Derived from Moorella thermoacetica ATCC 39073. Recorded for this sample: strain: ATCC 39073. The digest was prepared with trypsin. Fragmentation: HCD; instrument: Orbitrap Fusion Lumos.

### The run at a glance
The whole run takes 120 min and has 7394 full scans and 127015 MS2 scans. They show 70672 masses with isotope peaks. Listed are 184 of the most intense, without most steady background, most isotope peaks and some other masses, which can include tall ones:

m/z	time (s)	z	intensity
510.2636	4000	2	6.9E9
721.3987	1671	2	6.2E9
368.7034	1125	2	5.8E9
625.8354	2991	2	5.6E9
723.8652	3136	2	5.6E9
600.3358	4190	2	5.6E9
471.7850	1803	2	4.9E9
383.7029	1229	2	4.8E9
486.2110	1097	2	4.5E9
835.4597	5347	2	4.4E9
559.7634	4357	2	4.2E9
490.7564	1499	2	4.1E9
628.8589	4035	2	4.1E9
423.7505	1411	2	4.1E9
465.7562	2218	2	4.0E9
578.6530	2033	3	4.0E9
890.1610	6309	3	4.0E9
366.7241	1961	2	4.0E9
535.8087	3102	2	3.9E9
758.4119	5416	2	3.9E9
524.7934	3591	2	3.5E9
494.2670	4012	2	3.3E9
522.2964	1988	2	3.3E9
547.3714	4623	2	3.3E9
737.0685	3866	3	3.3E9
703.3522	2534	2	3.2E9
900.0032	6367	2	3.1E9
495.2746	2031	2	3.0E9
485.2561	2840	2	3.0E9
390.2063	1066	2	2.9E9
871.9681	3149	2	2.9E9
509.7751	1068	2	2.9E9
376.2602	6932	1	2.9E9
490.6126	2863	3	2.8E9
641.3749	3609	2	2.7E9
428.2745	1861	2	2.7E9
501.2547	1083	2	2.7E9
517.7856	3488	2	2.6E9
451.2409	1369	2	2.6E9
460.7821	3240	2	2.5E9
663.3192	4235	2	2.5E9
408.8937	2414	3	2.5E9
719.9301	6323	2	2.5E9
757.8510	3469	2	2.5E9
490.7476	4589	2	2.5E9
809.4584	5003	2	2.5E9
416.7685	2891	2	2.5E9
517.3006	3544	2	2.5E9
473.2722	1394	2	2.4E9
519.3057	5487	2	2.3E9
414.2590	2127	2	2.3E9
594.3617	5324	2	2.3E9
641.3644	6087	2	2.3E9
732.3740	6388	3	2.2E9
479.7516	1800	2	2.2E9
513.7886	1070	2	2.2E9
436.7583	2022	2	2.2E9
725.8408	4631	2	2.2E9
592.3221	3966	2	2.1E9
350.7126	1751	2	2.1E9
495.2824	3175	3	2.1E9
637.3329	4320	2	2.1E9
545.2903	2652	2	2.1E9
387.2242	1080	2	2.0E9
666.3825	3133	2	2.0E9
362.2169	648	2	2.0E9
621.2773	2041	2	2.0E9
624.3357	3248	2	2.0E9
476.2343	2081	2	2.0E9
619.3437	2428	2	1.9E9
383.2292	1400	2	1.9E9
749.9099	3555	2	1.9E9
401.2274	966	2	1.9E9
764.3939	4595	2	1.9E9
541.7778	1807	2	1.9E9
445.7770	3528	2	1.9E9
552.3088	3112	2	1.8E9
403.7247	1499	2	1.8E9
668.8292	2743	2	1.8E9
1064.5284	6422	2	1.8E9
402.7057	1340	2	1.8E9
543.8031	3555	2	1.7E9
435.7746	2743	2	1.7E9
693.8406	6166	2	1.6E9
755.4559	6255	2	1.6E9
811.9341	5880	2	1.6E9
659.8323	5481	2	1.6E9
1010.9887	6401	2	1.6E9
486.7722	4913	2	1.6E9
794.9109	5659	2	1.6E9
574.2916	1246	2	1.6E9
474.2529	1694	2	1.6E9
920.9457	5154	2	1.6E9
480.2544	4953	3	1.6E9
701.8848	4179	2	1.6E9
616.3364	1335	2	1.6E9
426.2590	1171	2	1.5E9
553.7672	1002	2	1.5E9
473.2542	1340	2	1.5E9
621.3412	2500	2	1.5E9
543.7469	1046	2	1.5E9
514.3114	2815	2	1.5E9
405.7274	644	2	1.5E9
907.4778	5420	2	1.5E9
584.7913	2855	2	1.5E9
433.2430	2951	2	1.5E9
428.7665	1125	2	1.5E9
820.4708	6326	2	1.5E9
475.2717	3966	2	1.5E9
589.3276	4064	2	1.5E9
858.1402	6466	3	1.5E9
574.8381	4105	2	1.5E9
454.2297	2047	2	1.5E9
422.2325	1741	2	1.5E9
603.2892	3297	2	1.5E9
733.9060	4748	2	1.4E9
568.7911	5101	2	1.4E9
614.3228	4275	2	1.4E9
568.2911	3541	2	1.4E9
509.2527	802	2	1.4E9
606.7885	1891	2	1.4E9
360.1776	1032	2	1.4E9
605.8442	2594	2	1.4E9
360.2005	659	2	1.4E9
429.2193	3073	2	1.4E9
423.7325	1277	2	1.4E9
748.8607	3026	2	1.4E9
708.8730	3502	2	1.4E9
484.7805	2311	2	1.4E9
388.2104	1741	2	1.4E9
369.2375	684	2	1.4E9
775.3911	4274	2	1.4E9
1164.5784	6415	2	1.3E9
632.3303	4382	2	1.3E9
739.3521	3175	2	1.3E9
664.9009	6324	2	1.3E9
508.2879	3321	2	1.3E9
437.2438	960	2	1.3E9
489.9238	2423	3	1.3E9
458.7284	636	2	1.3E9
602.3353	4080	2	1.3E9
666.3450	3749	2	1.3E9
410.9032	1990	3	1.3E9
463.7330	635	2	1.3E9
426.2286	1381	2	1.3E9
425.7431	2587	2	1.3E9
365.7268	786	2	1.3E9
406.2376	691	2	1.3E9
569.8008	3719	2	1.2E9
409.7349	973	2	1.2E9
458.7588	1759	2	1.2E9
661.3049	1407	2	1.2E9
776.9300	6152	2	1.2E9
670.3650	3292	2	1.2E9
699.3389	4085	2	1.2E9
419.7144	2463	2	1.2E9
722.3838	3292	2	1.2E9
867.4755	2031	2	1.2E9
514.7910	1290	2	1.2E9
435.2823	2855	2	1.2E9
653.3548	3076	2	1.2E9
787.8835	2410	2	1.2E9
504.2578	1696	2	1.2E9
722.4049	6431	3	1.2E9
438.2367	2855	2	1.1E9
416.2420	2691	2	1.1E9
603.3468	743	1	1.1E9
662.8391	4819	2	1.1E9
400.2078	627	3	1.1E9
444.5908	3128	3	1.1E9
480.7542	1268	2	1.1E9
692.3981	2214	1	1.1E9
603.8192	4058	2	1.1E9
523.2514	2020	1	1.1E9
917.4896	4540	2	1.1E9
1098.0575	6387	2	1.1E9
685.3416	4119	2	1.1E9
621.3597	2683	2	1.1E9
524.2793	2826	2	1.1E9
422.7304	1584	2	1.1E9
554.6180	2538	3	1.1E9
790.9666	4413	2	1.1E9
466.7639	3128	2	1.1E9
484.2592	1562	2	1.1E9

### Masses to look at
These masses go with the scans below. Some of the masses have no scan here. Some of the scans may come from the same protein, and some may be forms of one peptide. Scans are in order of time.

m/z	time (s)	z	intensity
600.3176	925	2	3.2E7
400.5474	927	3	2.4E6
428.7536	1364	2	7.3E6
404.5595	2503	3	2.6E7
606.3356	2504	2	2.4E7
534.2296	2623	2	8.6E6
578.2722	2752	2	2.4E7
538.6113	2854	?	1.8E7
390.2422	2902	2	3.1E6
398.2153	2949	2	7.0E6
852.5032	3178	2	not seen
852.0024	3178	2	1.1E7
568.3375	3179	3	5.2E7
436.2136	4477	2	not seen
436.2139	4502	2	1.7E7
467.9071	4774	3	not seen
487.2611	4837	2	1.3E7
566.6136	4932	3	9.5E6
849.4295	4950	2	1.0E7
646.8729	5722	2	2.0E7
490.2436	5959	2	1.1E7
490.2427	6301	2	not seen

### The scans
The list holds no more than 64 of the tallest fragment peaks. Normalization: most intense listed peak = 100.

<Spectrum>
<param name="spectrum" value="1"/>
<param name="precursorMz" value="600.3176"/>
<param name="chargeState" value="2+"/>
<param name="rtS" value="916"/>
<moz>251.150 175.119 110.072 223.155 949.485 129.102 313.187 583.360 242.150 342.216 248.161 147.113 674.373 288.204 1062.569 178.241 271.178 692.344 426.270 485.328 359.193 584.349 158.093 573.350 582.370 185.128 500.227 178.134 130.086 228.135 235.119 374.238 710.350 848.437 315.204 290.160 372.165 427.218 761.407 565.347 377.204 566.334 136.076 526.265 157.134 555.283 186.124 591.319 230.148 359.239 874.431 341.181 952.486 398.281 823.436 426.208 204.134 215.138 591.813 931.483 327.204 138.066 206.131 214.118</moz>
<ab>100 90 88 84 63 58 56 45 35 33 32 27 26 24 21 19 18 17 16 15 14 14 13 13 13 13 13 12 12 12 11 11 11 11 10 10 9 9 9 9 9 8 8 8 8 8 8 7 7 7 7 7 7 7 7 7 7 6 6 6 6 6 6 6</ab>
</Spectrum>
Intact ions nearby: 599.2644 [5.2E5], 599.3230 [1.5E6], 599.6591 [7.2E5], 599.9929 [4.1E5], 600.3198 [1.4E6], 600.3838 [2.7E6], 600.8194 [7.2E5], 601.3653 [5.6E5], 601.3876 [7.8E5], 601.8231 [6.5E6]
Marked peaks: y1 +K (147.113), y2 +T (248.161), y3 +E (377.204), y6 +PSI (674.373), y7 +S (761.407), y8 +S (848.437), y9 +T (949.485), y10 +L (1062.569), b2 +HL (251.150), b5 +TSS (526.265), b7 +PS (710.350), b8 +I (823.436), b9 +E (952.486), y1-18 (129.102), y1-17 (130.086), y2-18 (230.148), y3-18 (359.193), y9-18 (931.483), b7-18 (692.344), a2 (223.155), parent-18^2+ (591.319), parent-17^2+ (591.813), int. LT (215.138), int. PSIE (427.218), imm(H) (110.072)
Peptide call: HLTSSPSIETK
Reliability: 99%

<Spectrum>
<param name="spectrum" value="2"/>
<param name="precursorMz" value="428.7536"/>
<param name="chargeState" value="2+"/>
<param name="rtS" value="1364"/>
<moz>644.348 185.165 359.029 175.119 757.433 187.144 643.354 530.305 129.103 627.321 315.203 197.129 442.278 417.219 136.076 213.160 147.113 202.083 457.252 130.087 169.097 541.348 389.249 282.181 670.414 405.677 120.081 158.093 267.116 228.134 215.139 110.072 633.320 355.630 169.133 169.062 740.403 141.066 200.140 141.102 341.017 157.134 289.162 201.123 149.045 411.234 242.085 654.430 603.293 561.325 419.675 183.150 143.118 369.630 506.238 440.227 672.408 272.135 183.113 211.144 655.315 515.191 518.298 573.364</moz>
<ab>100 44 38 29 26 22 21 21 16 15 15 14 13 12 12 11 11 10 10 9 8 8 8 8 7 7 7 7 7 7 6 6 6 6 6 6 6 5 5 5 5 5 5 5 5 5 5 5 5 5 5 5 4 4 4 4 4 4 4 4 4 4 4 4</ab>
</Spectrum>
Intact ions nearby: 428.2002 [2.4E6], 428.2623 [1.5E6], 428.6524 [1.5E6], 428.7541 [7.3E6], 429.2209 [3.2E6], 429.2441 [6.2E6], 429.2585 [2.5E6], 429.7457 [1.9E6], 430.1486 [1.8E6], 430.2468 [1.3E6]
Marked peaks: y1 +R (175.119), y2 +N (289.162), y3 +Q (417.219), y4 +L (530.305), y5 +N (644.348), y6 +L (757.433), b2 +VL (213.160), y1-17 (158.093), y2-17 (272.135), y5-17 (627.321), y6-17 (740.403), a2 (185.165), int. LN-28 (200.140), int. LN (228.134)
Peptide call: VLNLQNR
Reliability: 99%

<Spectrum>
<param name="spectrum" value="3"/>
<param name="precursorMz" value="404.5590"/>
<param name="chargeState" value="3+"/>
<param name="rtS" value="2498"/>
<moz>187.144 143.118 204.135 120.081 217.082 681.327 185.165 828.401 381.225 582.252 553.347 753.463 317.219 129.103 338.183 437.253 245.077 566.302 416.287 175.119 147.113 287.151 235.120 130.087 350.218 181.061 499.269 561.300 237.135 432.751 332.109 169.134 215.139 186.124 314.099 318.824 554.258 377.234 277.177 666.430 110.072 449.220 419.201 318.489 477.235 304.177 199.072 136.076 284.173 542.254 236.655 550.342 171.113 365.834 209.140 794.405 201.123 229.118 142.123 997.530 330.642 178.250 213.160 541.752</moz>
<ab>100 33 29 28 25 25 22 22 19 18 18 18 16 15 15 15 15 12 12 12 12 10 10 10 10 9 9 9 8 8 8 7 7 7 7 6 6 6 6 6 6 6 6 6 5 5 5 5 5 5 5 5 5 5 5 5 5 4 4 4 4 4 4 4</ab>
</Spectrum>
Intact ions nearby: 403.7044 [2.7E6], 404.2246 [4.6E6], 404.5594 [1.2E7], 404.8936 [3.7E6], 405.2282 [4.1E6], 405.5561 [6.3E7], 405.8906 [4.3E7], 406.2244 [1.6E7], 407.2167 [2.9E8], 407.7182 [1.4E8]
Marked peaks: y1 +K (147.113), y2 +G (204.135), y3 +I (317.219), y4 +V (416.287), y5 +H (553.347), y5^2+ (277.177), y6 +L (666.430), y7 +S (753.463), y7^2+ (377.234), y9 +DE (997.530), y9^2+ (499.269), b2 +TL (215.139), y1-18 (129.103), y1-17 (130.087), y2-18 (186.124), y8-18^2+ (432.751), a2 (187.144), int. DES-18 (314.099), int. DES (332.109), int. SLH (338.183), int. LHV (350.218), int. SLHV (437.253), imm(H) (110.072)
Peptide call: TLDESLHVIGK
Reliability: 99%
Probable co-eluting peptide: IVGIFDNAPHK, charge 3, m/z 404.22; its peaks: b2 (213.160), y2 (284.173), y3 (381.225), y5 (566.302), y6 (681.327), y7 (828.401)

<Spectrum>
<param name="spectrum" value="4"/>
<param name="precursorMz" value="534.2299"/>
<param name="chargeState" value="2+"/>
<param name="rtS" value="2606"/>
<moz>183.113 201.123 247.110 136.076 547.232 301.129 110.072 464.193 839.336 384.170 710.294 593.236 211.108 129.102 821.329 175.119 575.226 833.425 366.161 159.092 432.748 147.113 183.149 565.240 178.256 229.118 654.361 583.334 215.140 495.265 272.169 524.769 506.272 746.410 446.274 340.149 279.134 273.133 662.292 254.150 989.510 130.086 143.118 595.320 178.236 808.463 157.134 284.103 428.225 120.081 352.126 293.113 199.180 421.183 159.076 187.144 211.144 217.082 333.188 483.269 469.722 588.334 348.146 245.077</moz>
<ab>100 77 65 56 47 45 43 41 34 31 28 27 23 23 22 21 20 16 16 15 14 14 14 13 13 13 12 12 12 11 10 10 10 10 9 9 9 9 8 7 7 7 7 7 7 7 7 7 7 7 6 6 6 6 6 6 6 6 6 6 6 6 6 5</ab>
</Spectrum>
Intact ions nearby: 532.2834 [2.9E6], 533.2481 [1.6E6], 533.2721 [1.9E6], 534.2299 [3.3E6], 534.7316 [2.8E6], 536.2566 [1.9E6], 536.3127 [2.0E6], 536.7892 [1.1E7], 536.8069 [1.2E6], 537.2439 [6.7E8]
Marked peaks: y2 +PM (247.110), y3 +H (384.170), y4 +Y (547.232), y5 +Y (710.294), y6 +E (839.336), b2 +EV (229.118), y3-18 (366.161), y6-18 (821.329), b2-18 (211.108), b3-18 (340.149), a2 (201.123), int. YYH (464.193), int. EYYH (593.236), imm(H) (110.072), imm(Y) (136.076)
Peptide call: EVEYYHPM
Reliability: 99%

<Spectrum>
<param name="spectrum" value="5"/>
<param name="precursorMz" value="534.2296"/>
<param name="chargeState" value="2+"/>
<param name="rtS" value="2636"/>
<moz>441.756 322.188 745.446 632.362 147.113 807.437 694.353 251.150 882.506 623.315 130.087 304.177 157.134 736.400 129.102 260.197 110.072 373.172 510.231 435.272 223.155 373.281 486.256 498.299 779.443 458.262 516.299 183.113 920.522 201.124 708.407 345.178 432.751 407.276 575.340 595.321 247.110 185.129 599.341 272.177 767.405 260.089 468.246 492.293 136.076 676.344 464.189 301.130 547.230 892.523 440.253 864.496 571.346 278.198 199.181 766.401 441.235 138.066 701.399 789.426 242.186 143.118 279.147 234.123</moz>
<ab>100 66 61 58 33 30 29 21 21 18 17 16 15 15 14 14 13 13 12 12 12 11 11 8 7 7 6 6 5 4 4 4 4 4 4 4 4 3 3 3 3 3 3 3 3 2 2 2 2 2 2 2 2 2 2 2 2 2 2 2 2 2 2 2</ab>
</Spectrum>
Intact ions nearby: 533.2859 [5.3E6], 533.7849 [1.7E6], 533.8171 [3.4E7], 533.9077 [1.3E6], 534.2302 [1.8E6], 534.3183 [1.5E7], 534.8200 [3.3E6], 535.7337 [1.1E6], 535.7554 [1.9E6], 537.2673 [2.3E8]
Marked peaks: none
Peptide call: unidentified

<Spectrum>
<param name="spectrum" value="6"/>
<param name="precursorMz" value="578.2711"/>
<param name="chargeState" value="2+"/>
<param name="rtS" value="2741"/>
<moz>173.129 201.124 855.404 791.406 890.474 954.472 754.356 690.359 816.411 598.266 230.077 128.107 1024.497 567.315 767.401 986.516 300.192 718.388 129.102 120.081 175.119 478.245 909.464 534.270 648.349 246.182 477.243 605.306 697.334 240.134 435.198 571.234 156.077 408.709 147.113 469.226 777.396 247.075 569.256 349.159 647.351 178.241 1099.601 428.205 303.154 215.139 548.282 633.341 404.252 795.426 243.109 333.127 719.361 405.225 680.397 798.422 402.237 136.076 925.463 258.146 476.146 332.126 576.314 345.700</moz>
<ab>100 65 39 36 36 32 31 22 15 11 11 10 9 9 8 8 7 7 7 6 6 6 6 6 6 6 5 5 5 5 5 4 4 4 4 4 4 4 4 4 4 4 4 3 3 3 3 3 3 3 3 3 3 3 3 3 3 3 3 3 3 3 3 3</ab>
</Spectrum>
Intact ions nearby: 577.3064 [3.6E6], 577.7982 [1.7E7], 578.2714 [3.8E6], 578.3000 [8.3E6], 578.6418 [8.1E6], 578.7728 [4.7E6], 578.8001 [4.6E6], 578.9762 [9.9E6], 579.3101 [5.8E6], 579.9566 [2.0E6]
Marked peaks: y1 +K (147.113), y4 +GSI (404.252), y5 +Y (567.315), y6 +I (680.397), y7 +D (795.426), y8 +N (909.464), y9 +D (1024.497), b2 +MD (247.075), b4 +ND (476.146), y1-18 (129.102), a3 (333.127), imm(Y) (136.076)
Peptide call: MDNDIYGSIK
Reliability: 90%
Probable co-eluting peptide: TVVTGVEM[Oxidation]FR, charge 2, m/z 577.80; its peaks: y1 (175.119), b2 (201.124), b3 (300.192), y3 (469.226), y4 (598.266), y5 (697.334), y6 (754.356), y7 (855.404), y8 (954.472)

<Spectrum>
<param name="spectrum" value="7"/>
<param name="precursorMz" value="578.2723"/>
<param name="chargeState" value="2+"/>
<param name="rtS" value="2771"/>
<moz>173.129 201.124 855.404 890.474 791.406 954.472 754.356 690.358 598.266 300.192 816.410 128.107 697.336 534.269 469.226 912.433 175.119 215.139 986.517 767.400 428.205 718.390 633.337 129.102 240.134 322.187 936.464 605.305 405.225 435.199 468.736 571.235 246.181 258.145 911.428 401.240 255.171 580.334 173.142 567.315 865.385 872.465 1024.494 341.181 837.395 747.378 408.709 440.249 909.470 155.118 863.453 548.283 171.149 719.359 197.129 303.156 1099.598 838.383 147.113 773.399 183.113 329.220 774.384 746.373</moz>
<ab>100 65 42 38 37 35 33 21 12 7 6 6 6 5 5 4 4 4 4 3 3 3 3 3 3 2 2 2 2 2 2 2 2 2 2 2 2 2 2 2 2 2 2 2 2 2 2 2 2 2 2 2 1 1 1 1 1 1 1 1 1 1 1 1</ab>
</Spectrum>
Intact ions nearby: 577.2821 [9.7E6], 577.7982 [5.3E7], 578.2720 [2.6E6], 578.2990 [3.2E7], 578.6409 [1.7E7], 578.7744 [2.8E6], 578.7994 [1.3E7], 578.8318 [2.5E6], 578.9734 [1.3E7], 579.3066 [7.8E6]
Same precursor as scan 6. The peaks in common include that scan's y1, y5, y8 and y9.
Marked peaks: y1 +K (147.113), y5 (567.315), y8 +NDI (909.470), y9 +D (1024.494), y1-18 (129.102), y3-18 (329.220)
Peptide call: MDNDIYGSIK
Reliability: 90%
Probable co-eluting peptide: TVVTGVEM[Oxidation]FR, charge 2, m/z 577.80; its peaks: y1 (175.119), b2 (201.124), b3 (300.192), y2 (322.187), b4 (401.240), y3 (469.226), y4 (598.266), y5 (697.336), y6 (754.356), y7 (855.404), y8 (954.472)

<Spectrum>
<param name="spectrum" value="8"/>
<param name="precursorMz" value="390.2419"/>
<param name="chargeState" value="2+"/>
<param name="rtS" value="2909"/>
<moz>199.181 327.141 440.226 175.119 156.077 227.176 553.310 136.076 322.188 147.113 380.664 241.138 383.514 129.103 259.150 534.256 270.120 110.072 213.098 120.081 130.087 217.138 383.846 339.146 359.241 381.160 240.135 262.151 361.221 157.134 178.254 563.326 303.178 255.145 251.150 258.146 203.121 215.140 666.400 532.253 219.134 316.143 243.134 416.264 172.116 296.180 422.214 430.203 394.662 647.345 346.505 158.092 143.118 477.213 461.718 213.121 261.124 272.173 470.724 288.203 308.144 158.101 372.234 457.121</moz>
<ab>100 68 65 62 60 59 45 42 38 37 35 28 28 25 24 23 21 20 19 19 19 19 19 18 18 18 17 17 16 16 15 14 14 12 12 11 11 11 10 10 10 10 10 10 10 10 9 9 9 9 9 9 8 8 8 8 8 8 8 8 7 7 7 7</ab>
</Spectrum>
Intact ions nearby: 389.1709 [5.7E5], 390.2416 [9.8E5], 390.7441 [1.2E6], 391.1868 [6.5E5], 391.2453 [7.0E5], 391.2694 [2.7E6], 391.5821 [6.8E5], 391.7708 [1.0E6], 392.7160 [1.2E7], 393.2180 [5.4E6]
Marked peaks: y1 +H (156.077), y2 +G (213.098), y3 +G (270.120), y4 +G (327.141), y5 +L (440.226), y6 +I (553.310), y7 +L (666.400), b2 +IL (227.176), a2 (199.181), imm(H) (110.072)
Peptide call: ILILGGGH
Reliability: 99%

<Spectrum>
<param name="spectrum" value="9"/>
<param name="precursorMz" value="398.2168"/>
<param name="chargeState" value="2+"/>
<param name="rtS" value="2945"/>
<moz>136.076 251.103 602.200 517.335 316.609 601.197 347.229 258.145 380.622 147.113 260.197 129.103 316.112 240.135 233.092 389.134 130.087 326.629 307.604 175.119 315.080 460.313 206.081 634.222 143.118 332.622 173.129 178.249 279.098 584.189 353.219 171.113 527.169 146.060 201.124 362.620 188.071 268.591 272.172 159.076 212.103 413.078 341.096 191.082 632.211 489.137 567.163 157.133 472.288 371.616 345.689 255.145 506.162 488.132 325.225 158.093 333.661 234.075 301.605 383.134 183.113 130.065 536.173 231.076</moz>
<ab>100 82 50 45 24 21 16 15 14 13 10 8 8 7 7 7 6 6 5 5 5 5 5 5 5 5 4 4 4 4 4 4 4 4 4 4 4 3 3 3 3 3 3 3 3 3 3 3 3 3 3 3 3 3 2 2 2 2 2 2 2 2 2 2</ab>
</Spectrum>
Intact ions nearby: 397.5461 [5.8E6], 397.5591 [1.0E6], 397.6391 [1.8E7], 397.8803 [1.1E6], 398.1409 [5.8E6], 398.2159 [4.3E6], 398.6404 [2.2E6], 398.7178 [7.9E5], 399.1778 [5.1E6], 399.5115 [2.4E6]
Marked peaks: y1 +K (147.113), y2 +L (260.197), y3 +S (347.229), y4 +L (460.313), y5 +G (517.335), b2 +DY (279.098), y1-18 (129.103), y1-17 (130.087), a2 (251.103), int. GL-28 (143.118), int. GL (171.113), int. LS-28 (173.129), int. LS-18 (183.113), int. LS (201.124), int. GLS-18 (240.135), int. GLS (258.145), imm(Y) (136.076)
Peptide call: DYGLSLK
Reliability: 99%

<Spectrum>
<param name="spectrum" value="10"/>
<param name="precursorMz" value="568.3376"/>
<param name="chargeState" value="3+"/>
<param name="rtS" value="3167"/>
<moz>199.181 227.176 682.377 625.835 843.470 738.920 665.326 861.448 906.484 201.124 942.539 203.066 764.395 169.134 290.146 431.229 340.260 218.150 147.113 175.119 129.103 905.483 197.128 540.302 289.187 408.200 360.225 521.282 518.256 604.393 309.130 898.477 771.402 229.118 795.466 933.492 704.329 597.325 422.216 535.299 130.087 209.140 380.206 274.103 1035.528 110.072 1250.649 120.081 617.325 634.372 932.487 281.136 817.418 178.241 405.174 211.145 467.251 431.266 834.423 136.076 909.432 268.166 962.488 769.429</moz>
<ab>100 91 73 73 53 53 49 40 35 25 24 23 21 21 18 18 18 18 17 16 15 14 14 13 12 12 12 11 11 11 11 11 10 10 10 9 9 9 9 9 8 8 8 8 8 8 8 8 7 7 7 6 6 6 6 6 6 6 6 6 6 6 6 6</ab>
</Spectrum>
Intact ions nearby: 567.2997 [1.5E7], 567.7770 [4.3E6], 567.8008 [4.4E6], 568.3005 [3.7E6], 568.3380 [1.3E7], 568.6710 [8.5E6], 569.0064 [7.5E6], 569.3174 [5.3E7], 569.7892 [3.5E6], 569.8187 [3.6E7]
Marked peaks: y1 +K (147.113), y2 +A (218.150), y3 +A (289.187), y4 +A (360.225), y5 +A (431.266), y9 (843.470), y10 +V (942.539), y11^2+ +H (540.302), y13^2+ +GG (597.325), y14^2+ +G (625.835), y15^2+ +L (682.377), y16^2+ +I (738.920), y17^2+ +L (795.466), b2 +IL (227.176), b3 +I (340.260), y1-18 (129.103), y1-17 (130.087), y2-17 (201.124), y8-17 (769.429), y14-17^2+ (617.325), a2 (199.181), int. GGGH (309.130), int. HVGQ (422.216), imm(H) (110.072)
Peptide call: ILILGGGHVGQQVAAAAK
Reliability: 99%
Probable co-eluting peptide: SDAPVFLDDR, charge 2, m/z 567.78; its peaks: y1 (175.119), b2 (203.066), b3 (274.103), y2 (290.146), y3 (405.174), y4 (518.256), y5 (665.326), y6 (764.395), y7 (861.448), y8 (932.487)

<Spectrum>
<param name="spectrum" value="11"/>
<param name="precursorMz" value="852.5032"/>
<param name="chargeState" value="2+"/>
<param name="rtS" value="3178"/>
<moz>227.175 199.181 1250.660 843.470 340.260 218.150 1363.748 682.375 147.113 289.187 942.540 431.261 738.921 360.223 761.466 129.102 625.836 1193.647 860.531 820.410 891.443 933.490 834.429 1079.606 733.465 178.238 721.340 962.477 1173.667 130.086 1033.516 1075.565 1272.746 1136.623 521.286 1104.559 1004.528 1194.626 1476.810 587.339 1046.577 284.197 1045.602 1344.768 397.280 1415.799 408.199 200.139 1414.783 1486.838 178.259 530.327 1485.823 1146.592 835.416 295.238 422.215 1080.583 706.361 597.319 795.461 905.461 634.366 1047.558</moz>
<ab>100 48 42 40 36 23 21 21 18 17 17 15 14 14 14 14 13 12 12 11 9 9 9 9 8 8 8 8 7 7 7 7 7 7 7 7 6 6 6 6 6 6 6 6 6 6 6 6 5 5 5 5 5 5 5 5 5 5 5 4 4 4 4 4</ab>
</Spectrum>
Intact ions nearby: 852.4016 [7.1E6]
Marked peaks: y1 +K (147.113), y2 +A (218.150), y3 +A (289.187), y4 +A (360.223), y5 +A (431.261), y6 +V (530.327), y9 +GQQ (843.470), y10 +V (942.540), y11 +H (1079.606), y12 +G (1136.623), y13 +G (1193.647), y13^2+ (597.319), y14 +G (1250.660), y14^2+ (625.836), y15 +L (1363.748), y15^2+ (682.375), y16 +I (1476.810), y16^2+ (738.921), y17^2+ +L (795.461), b2 +IL (227.175), b3 +I (340.260), b8 (761.466), b9 +V (860.531), b11 +GQ (1045.602), b12 +Q (1173.667), b12^2+ (587.339), b13 +V (1272.746), y1-18 (129.102), y1-17 (130.086), y2-18 (200.139), a2 (199.181), int. ILG (284.197), int. LILG (397.280), int. HVGQ (422.215)
Peptide call: ILILGGGHVGQQVAAAAK as its M+1 isotope
Reliability: 99%

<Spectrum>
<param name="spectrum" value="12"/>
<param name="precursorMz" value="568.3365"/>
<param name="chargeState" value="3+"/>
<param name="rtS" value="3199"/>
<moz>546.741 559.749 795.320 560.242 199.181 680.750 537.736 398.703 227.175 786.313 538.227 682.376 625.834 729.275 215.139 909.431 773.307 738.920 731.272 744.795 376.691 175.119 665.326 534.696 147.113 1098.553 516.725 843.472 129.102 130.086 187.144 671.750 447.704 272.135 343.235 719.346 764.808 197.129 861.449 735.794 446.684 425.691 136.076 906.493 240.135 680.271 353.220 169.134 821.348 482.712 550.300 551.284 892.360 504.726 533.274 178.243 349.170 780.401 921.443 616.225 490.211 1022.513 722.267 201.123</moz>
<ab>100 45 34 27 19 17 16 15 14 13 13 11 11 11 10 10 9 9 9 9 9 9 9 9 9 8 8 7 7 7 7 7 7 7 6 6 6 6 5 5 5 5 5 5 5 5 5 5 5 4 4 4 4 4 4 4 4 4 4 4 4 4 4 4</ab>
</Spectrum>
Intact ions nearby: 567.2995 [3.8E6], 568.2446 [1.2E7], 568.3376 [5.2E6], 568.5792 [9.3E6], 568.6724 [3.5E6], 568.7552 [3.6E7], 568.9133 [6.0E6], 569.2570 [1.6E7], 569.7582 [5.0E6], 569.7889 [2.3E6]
The same precursor as scan 10. Recurring here: that scan's b2, y1, y9, y14^2+, y15^2+ and y16^2+.
Marked peaks: y1 +K (147.113), y9 (843.472), y14^2+ (625.834), y15^2+ +L (682.376), y16^2+ +I (738.920), b2 +IL (227.175), y1-18 (129.102), y1-17 (130.086), y2-17 (201.123), a2 (199.181)
Peptide call: ILILGGGHVGQQVAAAAK
Reliability: 90%

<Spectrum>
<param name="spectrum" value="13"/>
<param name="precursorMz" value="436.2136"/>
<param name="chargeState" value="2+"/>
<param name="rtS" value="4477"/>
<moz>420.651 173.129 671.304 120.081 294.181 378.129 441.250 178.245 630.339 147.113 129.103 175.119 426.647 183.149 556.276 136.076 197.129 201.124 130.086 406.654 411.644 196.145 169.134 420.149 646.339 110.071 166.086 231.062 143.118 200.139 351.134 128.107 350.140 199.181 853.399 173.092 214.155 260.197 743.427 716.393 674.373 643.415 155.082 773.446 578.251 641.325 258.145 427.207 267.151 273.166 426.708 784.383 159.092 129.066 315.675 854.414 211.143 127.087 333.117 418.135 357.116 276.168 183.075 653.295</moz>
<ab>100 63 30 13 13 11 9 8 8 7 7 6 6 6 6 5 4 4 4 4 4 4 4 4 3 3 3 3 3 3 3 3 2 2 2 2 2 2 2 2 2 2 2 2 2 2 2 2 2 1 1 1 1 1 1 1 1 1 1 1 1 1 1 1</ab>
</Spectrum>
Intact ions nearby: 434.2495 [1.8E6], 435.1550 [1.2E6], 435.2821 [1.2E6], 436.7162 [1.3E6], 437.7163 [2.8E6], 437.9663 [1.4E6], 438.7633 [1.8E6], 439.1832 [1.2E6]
Marked peaks: y1 +K (147.113), y2 +F (294.181), y3 +F (441.250), y4 +D (556.276), y5 +D (671.304), y6 +I (784.383), b2 +SI (201.124), b5 +DDF (578.251), y1-18 (129.103), y1-17 (130.086), y2-18 (276.168), y5-18 (653.295), a2 (173.129), parent-18^2+ (427.207), int. DDF (378.129), imm(F) (120.081)
Peptide call: SIDDFFK
Reliability: 99%

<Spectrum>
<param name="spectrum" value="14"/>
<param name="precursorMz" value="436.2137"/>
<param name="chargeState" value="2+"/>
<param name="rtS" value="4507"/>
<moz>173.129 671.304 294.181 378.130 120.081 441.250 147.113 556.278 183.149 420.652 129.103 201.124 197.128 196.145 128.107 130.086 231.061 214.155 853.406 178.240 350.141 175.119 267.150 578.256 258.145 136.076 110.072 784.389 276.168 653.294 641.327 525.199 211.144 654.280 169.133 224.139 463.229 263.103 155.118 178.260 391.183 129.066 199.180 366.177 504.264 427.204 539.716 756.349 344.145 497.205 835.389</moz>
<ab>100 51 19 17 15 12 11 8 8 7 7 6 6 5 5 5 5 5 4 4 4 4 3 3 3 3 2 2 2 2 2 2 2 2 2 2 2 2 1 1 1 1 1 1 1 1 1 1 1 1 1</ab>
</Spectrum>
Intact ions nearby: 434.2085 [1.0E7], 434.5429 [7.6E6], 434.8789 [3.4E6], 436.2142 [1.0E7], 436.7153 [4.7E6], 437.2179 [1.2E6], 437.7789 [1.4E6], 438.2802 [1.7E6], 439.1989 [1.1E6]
Same precursor as scan 13. The peaks in common include that scan's b2, y1, y2, y3, y4, y5 and y6.
Marked peaks: y1 +K (147.113), y2 +F (294.181), y3 +F (441.250), y4 +D (556.278), y5 +D (671.304), y6 +I (784.389), b2 +SI (201.124), y1-18 (129.103), y1-17 (130.086), y5-18 (653.294), y5-17 (654.280), a2 (173.129), parent-18^2+ (427.204), int. DD (231.061), int. DF (263.103), int. IDD (344.145), int. DDF (378.130), int. DDFF (525.199), imm(F) (120.081)
Peptide call: SIDDFFK
Reliability: 99%

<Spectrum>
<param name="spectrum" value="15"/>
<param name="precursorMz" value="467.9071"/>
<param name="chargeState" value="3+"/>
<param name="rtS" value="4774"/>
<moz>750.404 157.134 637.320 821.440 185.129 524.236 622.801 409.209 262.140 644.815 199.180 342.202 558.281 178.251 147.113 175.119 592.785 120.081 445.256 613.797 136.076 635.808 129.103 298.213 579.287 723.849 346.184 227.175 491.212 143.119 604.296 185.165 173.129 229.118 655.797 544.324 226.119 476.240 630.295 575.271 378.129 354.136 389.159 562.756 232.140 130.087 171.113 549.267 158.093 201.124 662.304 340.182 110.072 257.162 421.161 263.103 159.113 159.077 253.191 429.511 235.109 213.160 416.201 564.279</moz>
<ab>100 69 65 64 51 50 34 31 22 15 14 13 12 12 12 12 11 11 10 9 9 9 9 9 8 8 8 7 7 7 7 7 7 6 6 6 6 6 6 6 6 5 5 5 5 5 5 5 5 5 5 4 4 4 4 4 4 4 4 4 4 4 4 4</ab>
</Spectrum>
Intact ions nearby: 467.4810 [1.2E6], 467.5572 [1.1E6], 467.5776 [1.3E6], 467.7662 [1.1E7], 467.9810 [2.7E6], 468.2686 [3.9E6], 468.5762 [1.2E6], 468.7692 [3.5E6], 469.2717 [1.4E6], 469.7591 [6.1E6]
Marked peaks: none
Peptide call: unidentified

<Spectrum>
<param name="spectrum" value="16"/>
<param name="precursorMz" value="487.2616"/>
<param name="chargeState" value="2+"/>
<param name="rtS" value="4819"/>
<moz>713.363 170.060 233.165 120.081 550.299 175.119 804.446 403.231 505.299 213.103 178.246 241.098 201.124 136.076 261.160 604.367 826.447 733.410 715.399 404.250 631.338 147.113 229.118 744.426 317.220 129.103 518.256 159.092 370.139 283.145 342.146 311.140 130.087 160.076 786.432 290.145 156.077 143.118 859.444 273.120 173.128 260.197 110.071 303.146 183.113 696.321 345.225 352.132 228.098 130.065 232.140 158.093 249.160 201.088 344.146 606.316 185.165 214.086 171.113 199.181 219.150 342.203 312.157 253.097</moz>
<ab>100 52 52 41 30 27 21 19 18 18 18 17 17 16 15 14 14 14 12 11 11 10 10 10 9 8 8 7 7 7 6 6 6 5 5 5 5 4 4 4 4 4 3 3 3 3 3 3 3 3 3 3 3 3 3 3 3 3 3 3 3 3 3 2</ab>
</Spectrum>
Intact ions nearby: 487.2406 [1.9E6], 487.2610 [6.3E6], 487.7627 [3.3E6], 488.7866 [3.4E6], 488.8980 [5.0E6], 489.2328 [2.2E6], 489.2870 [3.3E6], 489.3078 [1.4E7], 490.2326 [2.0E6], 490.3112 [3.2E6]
Marked peaks: y1 +R (175.119), y2 +D (290.145), y3 +I (403.231), y4 +F (550.299), y5 +Y (713.363), y6 +L (826.447), b2 +FL (261.160), y1-17 (158.093), y2-17 (273.120), a2 (233.165), int. ID-28 (201.124), int. ID (229.118), int. YF-28 (283.145), int. YF (311.140), imm(F) (120.081), imm(Y) (136.076)
Peptide call: FLYFIDR
Reliability: 99%

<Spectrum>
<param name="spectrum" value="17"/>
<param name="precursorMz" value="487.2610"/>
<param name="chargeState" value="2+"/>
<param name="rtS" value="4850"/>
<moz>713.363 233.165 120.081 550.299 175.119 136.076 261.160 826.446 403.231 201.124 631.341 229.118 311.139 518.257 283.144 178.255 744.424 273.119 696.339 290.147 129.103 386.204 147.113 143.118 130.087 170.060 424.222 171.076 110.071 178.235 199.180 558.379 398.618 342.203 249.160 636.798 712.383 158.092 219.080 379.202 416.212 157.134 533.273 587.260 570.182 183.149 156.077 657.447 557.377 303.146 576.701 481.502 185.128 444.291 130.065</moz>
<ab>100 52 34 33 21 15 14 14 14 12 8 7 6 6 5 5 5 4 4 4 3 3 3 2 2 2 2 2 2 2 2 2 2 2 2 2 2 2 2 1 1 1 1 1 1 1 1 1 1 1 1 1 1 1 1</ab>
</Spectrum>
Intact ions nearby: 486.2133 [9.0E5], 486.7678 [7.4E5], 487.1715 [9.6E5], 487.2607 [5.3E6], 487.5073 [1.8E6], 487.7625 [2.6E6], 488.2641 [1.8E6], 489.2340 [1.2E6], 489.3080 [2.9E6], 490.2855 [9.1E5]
The same precursor as scan 16. Shared peaks include that scan's b2, y1, y2, y3, y4, y5 and y6.
Marked peaks: y1 +R (175.119), y2 +D (290.147), y3 +I (403.231), y4 +F (550.299), y5 +Y (713.363), y6 +L (826.446), b2 +FL (261.160), b3 +Y (424.222), y1-17 (158.092), y2-17 (273.119), y3-17 (386.204), y4-17 (533.273), y5-17 (696.339), a2 (233.165), int. ID-28 (201.124), int. ID (229.118), int. YF-28 (283.144), int. YF (311.139), imm(F) (120.081), imm(Y) (136.076)
Peptide call: FLYFIDR
Reliability: 99%

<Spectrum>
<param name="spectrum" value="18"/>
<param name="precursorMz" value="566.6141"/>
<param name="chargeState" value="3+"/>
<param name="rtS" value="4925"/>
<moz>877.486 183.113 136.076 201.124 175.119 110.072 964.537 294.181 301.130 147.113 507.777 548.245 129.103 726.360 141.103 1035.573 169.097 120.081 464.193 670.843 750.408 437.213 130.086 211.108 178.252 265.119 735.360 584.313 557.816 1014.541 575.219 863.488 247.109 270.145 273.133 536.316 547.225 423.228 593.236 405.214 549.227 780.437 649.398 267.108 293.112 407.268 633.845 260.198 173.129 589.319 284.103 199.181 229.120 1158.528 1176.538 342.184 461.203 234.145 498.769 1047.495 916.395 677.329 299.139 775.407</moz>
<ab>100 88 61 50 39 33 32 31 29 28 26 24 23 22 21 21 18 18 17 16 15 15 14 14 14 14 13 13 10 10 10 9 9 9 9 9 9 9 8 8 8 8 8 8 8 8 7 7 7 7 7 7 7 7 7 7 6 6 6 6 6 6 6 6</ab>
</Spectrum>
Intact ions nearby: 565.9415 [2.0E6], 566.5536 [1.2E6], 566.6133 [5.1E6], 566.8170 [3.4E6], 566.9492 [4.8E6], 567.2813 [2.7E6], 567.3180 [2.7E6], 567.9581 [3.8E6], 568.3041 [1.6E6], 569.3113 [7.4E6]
Compared with scan 4, the neutral mass is about 630.38 Da heavier. Recurring here: that scan's b2. Shifted by that mass: that scan's y2 to 877.486 (y7 here), y3 to 1014.541 (y8 here).
Marked peaks: y1 +K (147.113), y2 +F (294.181), y3 +E (423.228), y4 +L (536.316), y5 +L (649.398), y6 +M (780.437), y7 +P (877.486), y8 +H (1014.541), y8^2+ (507.777), y9^2+ +Y (589.319), y10^2+ +Y (670.843), y11^2+ +E (735.360), b2 +EV (229.120), y1-18 (129.103), y1-17 (130.086), y3-18 (405.214), y8-18^2+ (498.769), y11-18^2+ (726.360), b2-18 (211.108), a2 (201.124), int. EY-28 (265.119), int. EY (293.112), int. YH (301.130), int. PML (342.184), int. YYH (464.193), int. PMLLE (584.313), int. EYYH (593.236), imm(H) (110.072), imm(F) (120.081), imm(Y) (136.076)
Peptide call: EVEYYHPMLLEFK
Reliability: 99%

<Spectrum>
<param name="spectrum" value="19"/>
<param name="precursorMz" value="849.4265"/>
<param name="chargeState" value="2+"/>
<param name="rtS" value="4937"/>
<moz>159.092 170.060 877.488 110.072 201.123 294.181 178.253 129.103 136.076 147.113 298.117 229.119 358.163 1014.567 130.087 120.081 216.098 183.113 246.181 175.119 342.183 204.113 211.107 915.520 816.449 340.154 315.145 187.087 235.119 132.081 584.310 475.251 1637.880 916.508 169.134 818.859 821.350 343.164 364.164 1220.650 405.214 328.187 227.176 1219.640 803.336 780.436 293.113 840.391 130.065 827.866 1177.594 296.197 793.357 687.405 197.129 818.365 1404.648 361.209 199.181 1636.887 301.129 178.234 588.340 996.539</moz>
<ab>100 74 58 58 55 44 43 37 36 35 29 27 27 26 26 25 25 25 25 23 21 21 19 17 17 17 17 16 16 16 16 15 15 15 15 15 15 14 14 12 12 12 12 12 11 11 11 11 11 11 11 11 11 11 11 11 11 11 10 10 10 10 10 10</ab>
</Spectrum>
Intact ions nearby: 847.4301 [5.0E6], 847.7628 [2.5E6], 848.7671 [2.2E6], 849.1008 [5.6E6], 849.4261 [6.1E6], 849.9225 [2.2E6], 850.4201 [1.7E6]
Same neutral mass as scan 18, in a different charge state and at about the same time. Shared peaks include that scan's b2, y1, y2, y6 and y7.
Marked peaks: y1 +K (147.113), y2 +F (294.181), y6 (780.436), y7 +P (877.488), b2 +EV (229.119), b3 +E (358.163), b6 +YYH (821.350), b11 (1404.648), y1-18 (129.103), y1-17 (130.087), y3-18 (405.214), y8-18 (996.539), b2-18 (211.107), b3-18 (340.154), b6-18 (803.336), a2 (201.123), a6 (793.357), int. PML (342.183), int. PMLLE (584.310), imm(H) (110.072), imm(F) (120.081), imm(Y) (136.076)
Peptide call: EVEYYHPMLLEFK
Reliability: 90%

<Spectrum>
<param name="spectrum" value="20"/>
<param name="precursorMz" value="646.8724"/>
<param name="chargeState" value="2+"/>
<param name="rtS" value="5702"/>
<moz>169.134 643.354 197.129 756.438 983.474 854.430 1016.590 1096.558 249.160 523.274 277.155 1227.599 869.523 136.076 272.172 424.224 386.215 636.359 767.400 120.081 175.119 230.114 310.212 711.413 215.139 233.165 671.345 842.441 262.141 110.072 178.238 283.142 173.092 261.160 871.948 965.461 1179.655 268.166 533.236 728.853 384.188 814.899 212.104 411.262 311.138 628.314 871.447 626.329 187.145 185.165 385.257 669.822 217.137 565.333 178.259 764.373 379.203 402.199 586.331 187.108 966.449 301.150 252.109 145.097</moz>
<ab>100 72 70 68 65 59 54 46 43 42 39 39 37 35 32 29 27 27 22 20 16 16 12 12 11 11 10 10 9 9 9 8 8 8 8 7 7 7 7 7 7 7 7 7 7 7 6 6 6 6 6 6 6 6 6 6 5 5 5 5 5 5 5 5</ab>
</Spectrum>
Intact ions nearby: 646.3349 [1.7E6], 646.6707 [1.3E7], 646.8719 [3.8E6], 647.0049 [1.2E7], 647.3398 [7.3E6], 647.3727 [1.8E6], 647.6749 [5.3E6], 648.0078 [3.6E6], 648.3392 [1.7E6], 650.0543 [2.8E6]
Marked peaks: y1 +R (175.119), y3 +PL (385.257), y5 +NS (586.331), y6 +G (643.354), y7 +L (756.438), y8 +L (869.523), y9 +F (1016.590), y10 +Y (1179.655), b2 +LY (277.155), b3 +F (424.224), y6-17 (626.329), a2 (249.160), imm(F) (120.081), imm(Y) (136.076)
Peptide call: LYFLLGNSPLR
Reliability: 99%

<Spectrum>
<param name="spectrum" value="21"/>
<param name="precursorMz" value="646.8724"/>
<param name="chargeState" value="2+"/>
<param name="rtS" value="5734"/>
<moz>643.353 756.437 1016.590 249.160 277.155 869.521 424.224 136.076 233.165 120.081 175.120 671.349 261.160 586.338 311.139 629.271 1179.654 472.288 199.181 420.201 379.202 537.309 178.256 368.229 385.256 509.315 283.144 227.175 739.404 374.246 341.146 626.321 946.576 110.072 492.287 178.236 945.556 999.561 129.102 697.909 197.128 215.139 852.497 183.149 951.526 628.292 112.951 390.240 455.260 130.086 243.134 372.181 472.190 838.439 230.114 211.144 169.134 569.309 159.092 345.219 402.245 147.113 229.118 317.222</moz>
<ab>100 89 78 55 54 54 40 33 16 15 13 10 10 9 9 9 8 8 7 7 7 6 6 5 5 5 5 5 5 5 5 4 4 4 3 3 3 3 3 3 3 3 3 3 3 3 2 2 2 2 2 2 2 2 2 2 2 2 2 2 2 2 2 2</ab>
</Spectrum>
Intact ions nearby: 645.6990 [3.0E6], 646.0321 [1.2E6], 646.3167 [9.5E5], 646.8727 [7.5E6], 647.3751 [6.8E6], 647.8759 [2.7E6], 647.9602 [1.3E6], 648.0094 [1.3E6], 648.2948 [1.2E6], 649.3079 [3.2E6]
The same precursor as scan 20. Recurring here: scan 20's b3, y1, y3, y6, y7, y8, y9 and y10.
Marked peaks: y1 +R (175.120), y3 +PL (385.256), y4 +S (472.288), y6 +GN (643.353), y7 +L (756.437), y8 +L (869.521), y9 +F (1016.590), y10 +Y (1179.654), b2 +LY (277.155), b3 +F (424.224), b4 +L (537.309), y3-17 (368.229), y4-17 (455.260), y5-17 (569.309), y6-17 (626.321), y7-17 (739.404), y8-17 (852.497), y9-17 (999.561), a2 (249.160), a4 (509.315), int. PL-28 (183.149), int. LL-28 (199.181), int. PL (211.144), int. LL (227.175), int. FL-28 (233.165), int. FL (261.160), int. YF-28 (283.144), int. YF (311.139), int. FLL (374.246), imm(F) (120.081), imm(Y) (136.076)
Peptide call: LYFLLGNSPLR
Reliability: 99%

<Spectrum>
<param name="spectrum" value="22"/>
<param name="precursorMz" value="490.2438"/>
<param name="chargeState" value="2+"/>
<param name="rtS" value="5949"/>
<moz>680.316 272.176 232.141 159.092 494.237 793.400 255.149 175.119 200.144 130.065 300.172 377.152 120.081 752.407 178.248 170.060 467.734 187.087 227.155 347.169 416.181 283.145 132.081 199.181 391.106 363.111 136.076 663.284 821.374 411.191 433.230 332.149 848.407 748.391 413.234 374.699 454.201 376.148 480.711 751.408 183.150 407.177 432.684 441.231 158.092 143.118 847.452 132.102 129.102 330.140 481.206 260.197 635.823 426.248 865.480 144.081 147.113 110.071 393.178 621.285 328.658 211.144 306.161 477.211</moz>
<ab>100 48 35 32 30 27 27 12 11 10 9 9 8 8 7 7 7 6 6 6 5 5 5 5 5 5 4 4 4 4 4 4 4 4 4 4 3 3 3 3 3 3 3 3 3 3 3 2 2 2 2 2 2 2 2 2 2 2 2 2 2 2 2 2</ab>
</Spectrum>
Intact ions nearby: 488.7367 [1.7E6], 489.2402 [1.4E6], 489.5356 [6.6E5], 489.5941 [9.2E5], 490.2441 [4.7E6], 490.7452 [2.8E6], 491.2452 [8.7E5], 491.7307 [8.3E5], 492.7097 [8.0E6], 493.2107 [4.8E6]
Marked peaks: y1 +R (175.119), y2 +G (232.141), y3 +D (347.169), y4 +F (494.237), y5 +W (680.316), y6 +L (793.400), b2 +WL (300.172), y1-17 (158.092), y3-17 (330.140), y4-17 (477.211), y5-17 (663.284), y5-17^2+ (332.149), a2 (272.176), imm(F) (120.081), imm(W) (159.092)
Peptide call: WLWFDGR
Reliability: 99%

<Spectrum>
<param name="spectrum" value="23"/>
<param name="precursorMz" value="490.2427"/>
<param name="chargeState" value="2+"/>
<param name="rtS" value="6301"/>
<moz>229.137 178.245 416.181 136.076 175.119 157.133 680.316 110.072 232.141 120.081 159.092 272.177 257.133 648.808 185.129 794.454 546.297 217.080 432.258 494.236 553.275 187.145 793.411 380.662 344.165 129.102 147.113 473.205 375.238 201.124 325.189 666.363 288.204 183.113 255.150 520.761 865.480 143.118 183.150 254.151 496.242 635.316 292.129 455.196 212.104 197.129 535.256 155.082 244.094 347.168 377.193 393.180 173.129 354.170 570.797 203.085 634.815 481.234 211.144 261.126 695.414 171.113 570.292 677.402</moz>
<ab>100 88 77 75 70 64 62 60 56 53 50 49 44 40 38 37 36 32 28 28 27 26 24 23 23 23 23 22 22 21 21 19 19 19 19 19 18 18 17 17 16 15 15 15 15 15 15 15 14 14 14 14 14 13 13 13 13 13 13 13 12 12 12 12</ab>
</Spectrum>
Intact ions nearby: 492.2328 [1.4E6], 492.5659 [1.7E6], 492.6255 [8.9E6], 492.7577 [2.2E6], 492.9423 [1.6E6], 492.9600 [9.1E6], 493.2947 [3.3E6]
The same precursor as scan 22, but 6 min later. Shared peaks include scan 22's y1, y2, y3, y4 and y5.
Marked peaks: y1 +R (175.119), y2 +G (232.141), y3 +D (347.168), y4 +F (494.236), y5 +W (680.316), a2 (272.177), parent-18^2+ (481.234), imm(F) (120.081), imm(W) (159.092)
Peptide call: WLWFDGR
Reliability: 99%

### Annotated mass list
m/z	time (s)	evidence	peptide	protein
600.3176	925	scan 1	HLTSSPSIETK	Uncharacterized protein (Q2RHI7)
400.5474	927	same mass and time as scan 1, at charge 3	HLTSSPSIETK	Uncharacterized protein (Q2RHI7)
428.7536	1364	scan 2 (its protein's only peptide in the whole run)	VLNLQNR	Anti-sigma-factor antagonist (STAS) domain protein (Q2RLG2) (rests on one peptide)
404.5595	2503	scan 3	TLDESLHVIGK	Uncharacterized protein (Q2RHI7)
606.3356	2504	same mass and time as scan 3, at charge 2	TLDESLHVIGK	Uncharacterized protein (Q2RHI7)
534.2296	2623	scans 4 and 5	EVEYYHPM	Uncharacterized protein (Q2RHI7)
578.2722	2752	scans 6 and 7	MDNDIYGSIK	Uncharacterized protein (Q2RHI7)
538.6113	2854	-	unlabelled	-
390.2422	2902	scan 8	ILILGGGH	Xanthine dehydrogenase subunit A (A0AAC9MUN8)
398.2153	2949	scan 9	DYGLSLK	Uncharacterized protein (Q2RHI7)
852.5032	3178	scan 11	ILILGGGHVGQQVAAAAK as its M+1 isotope	Xanthine dehydrogenase subunit A (A0AAC9MUN8)
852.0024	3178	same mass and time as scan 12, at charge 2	ILILGGGHVGQQVAAAAK	Xanthine dehydrogenase subunit A (A0AAC9MUN8)
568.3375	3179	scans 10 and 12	ILILGGGHVGQQVAAAAK	Xanthine dehydrogenase subunit A (A0AAC9MUN8)
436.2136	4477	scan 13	SIDDFFK	Uncharacterized protein (Q2RHI7)
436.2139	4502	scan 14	SIDDFFK	Uncharacterized protein (Q2RHI7)
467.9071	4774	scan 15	unlabelled	-
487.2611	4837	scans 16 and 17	FLYFIDR	Uncharacterized protein (Q2RHI7)
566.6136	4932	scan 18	EVEYYHPMLLEFK	Uncharacterized protein (Q2RHI7)
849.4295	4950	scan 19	EVEYYHPMLLEFK	Uncharacterized protein (Q2RHI7)
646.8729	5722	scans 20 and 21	LYFLLGNSPLR	Uncharacterized protein (Q2RHI7)
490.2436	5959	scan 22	WLWFDGR	Uncharacterized protein (Q2RHI7)
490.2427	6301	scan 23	WLWFDGR	Uncharacterized protein (Q2RHI7)

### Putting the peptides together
- Scans 1, 3, 4, 6, 7, 9, 13, 14, 16, 17, 18, 19, 20, 21, 22 and 23: 10 peptides of Uncharacterized protein (Moth_1802, Q2RHI7). These scans cover residues 35-44, 64-70, 72-82, 103-113, 132-144, 199-216 and 293-306 of its 350 residues.
- Scans 8, 10, 11 and 12: 2 peptides of Xanthine dehydrogenase subunit A (pucA_2, A0AAC9MUN8, Neomoorella thermoacetica). These scans cover residues 99-116 of its 249 residues.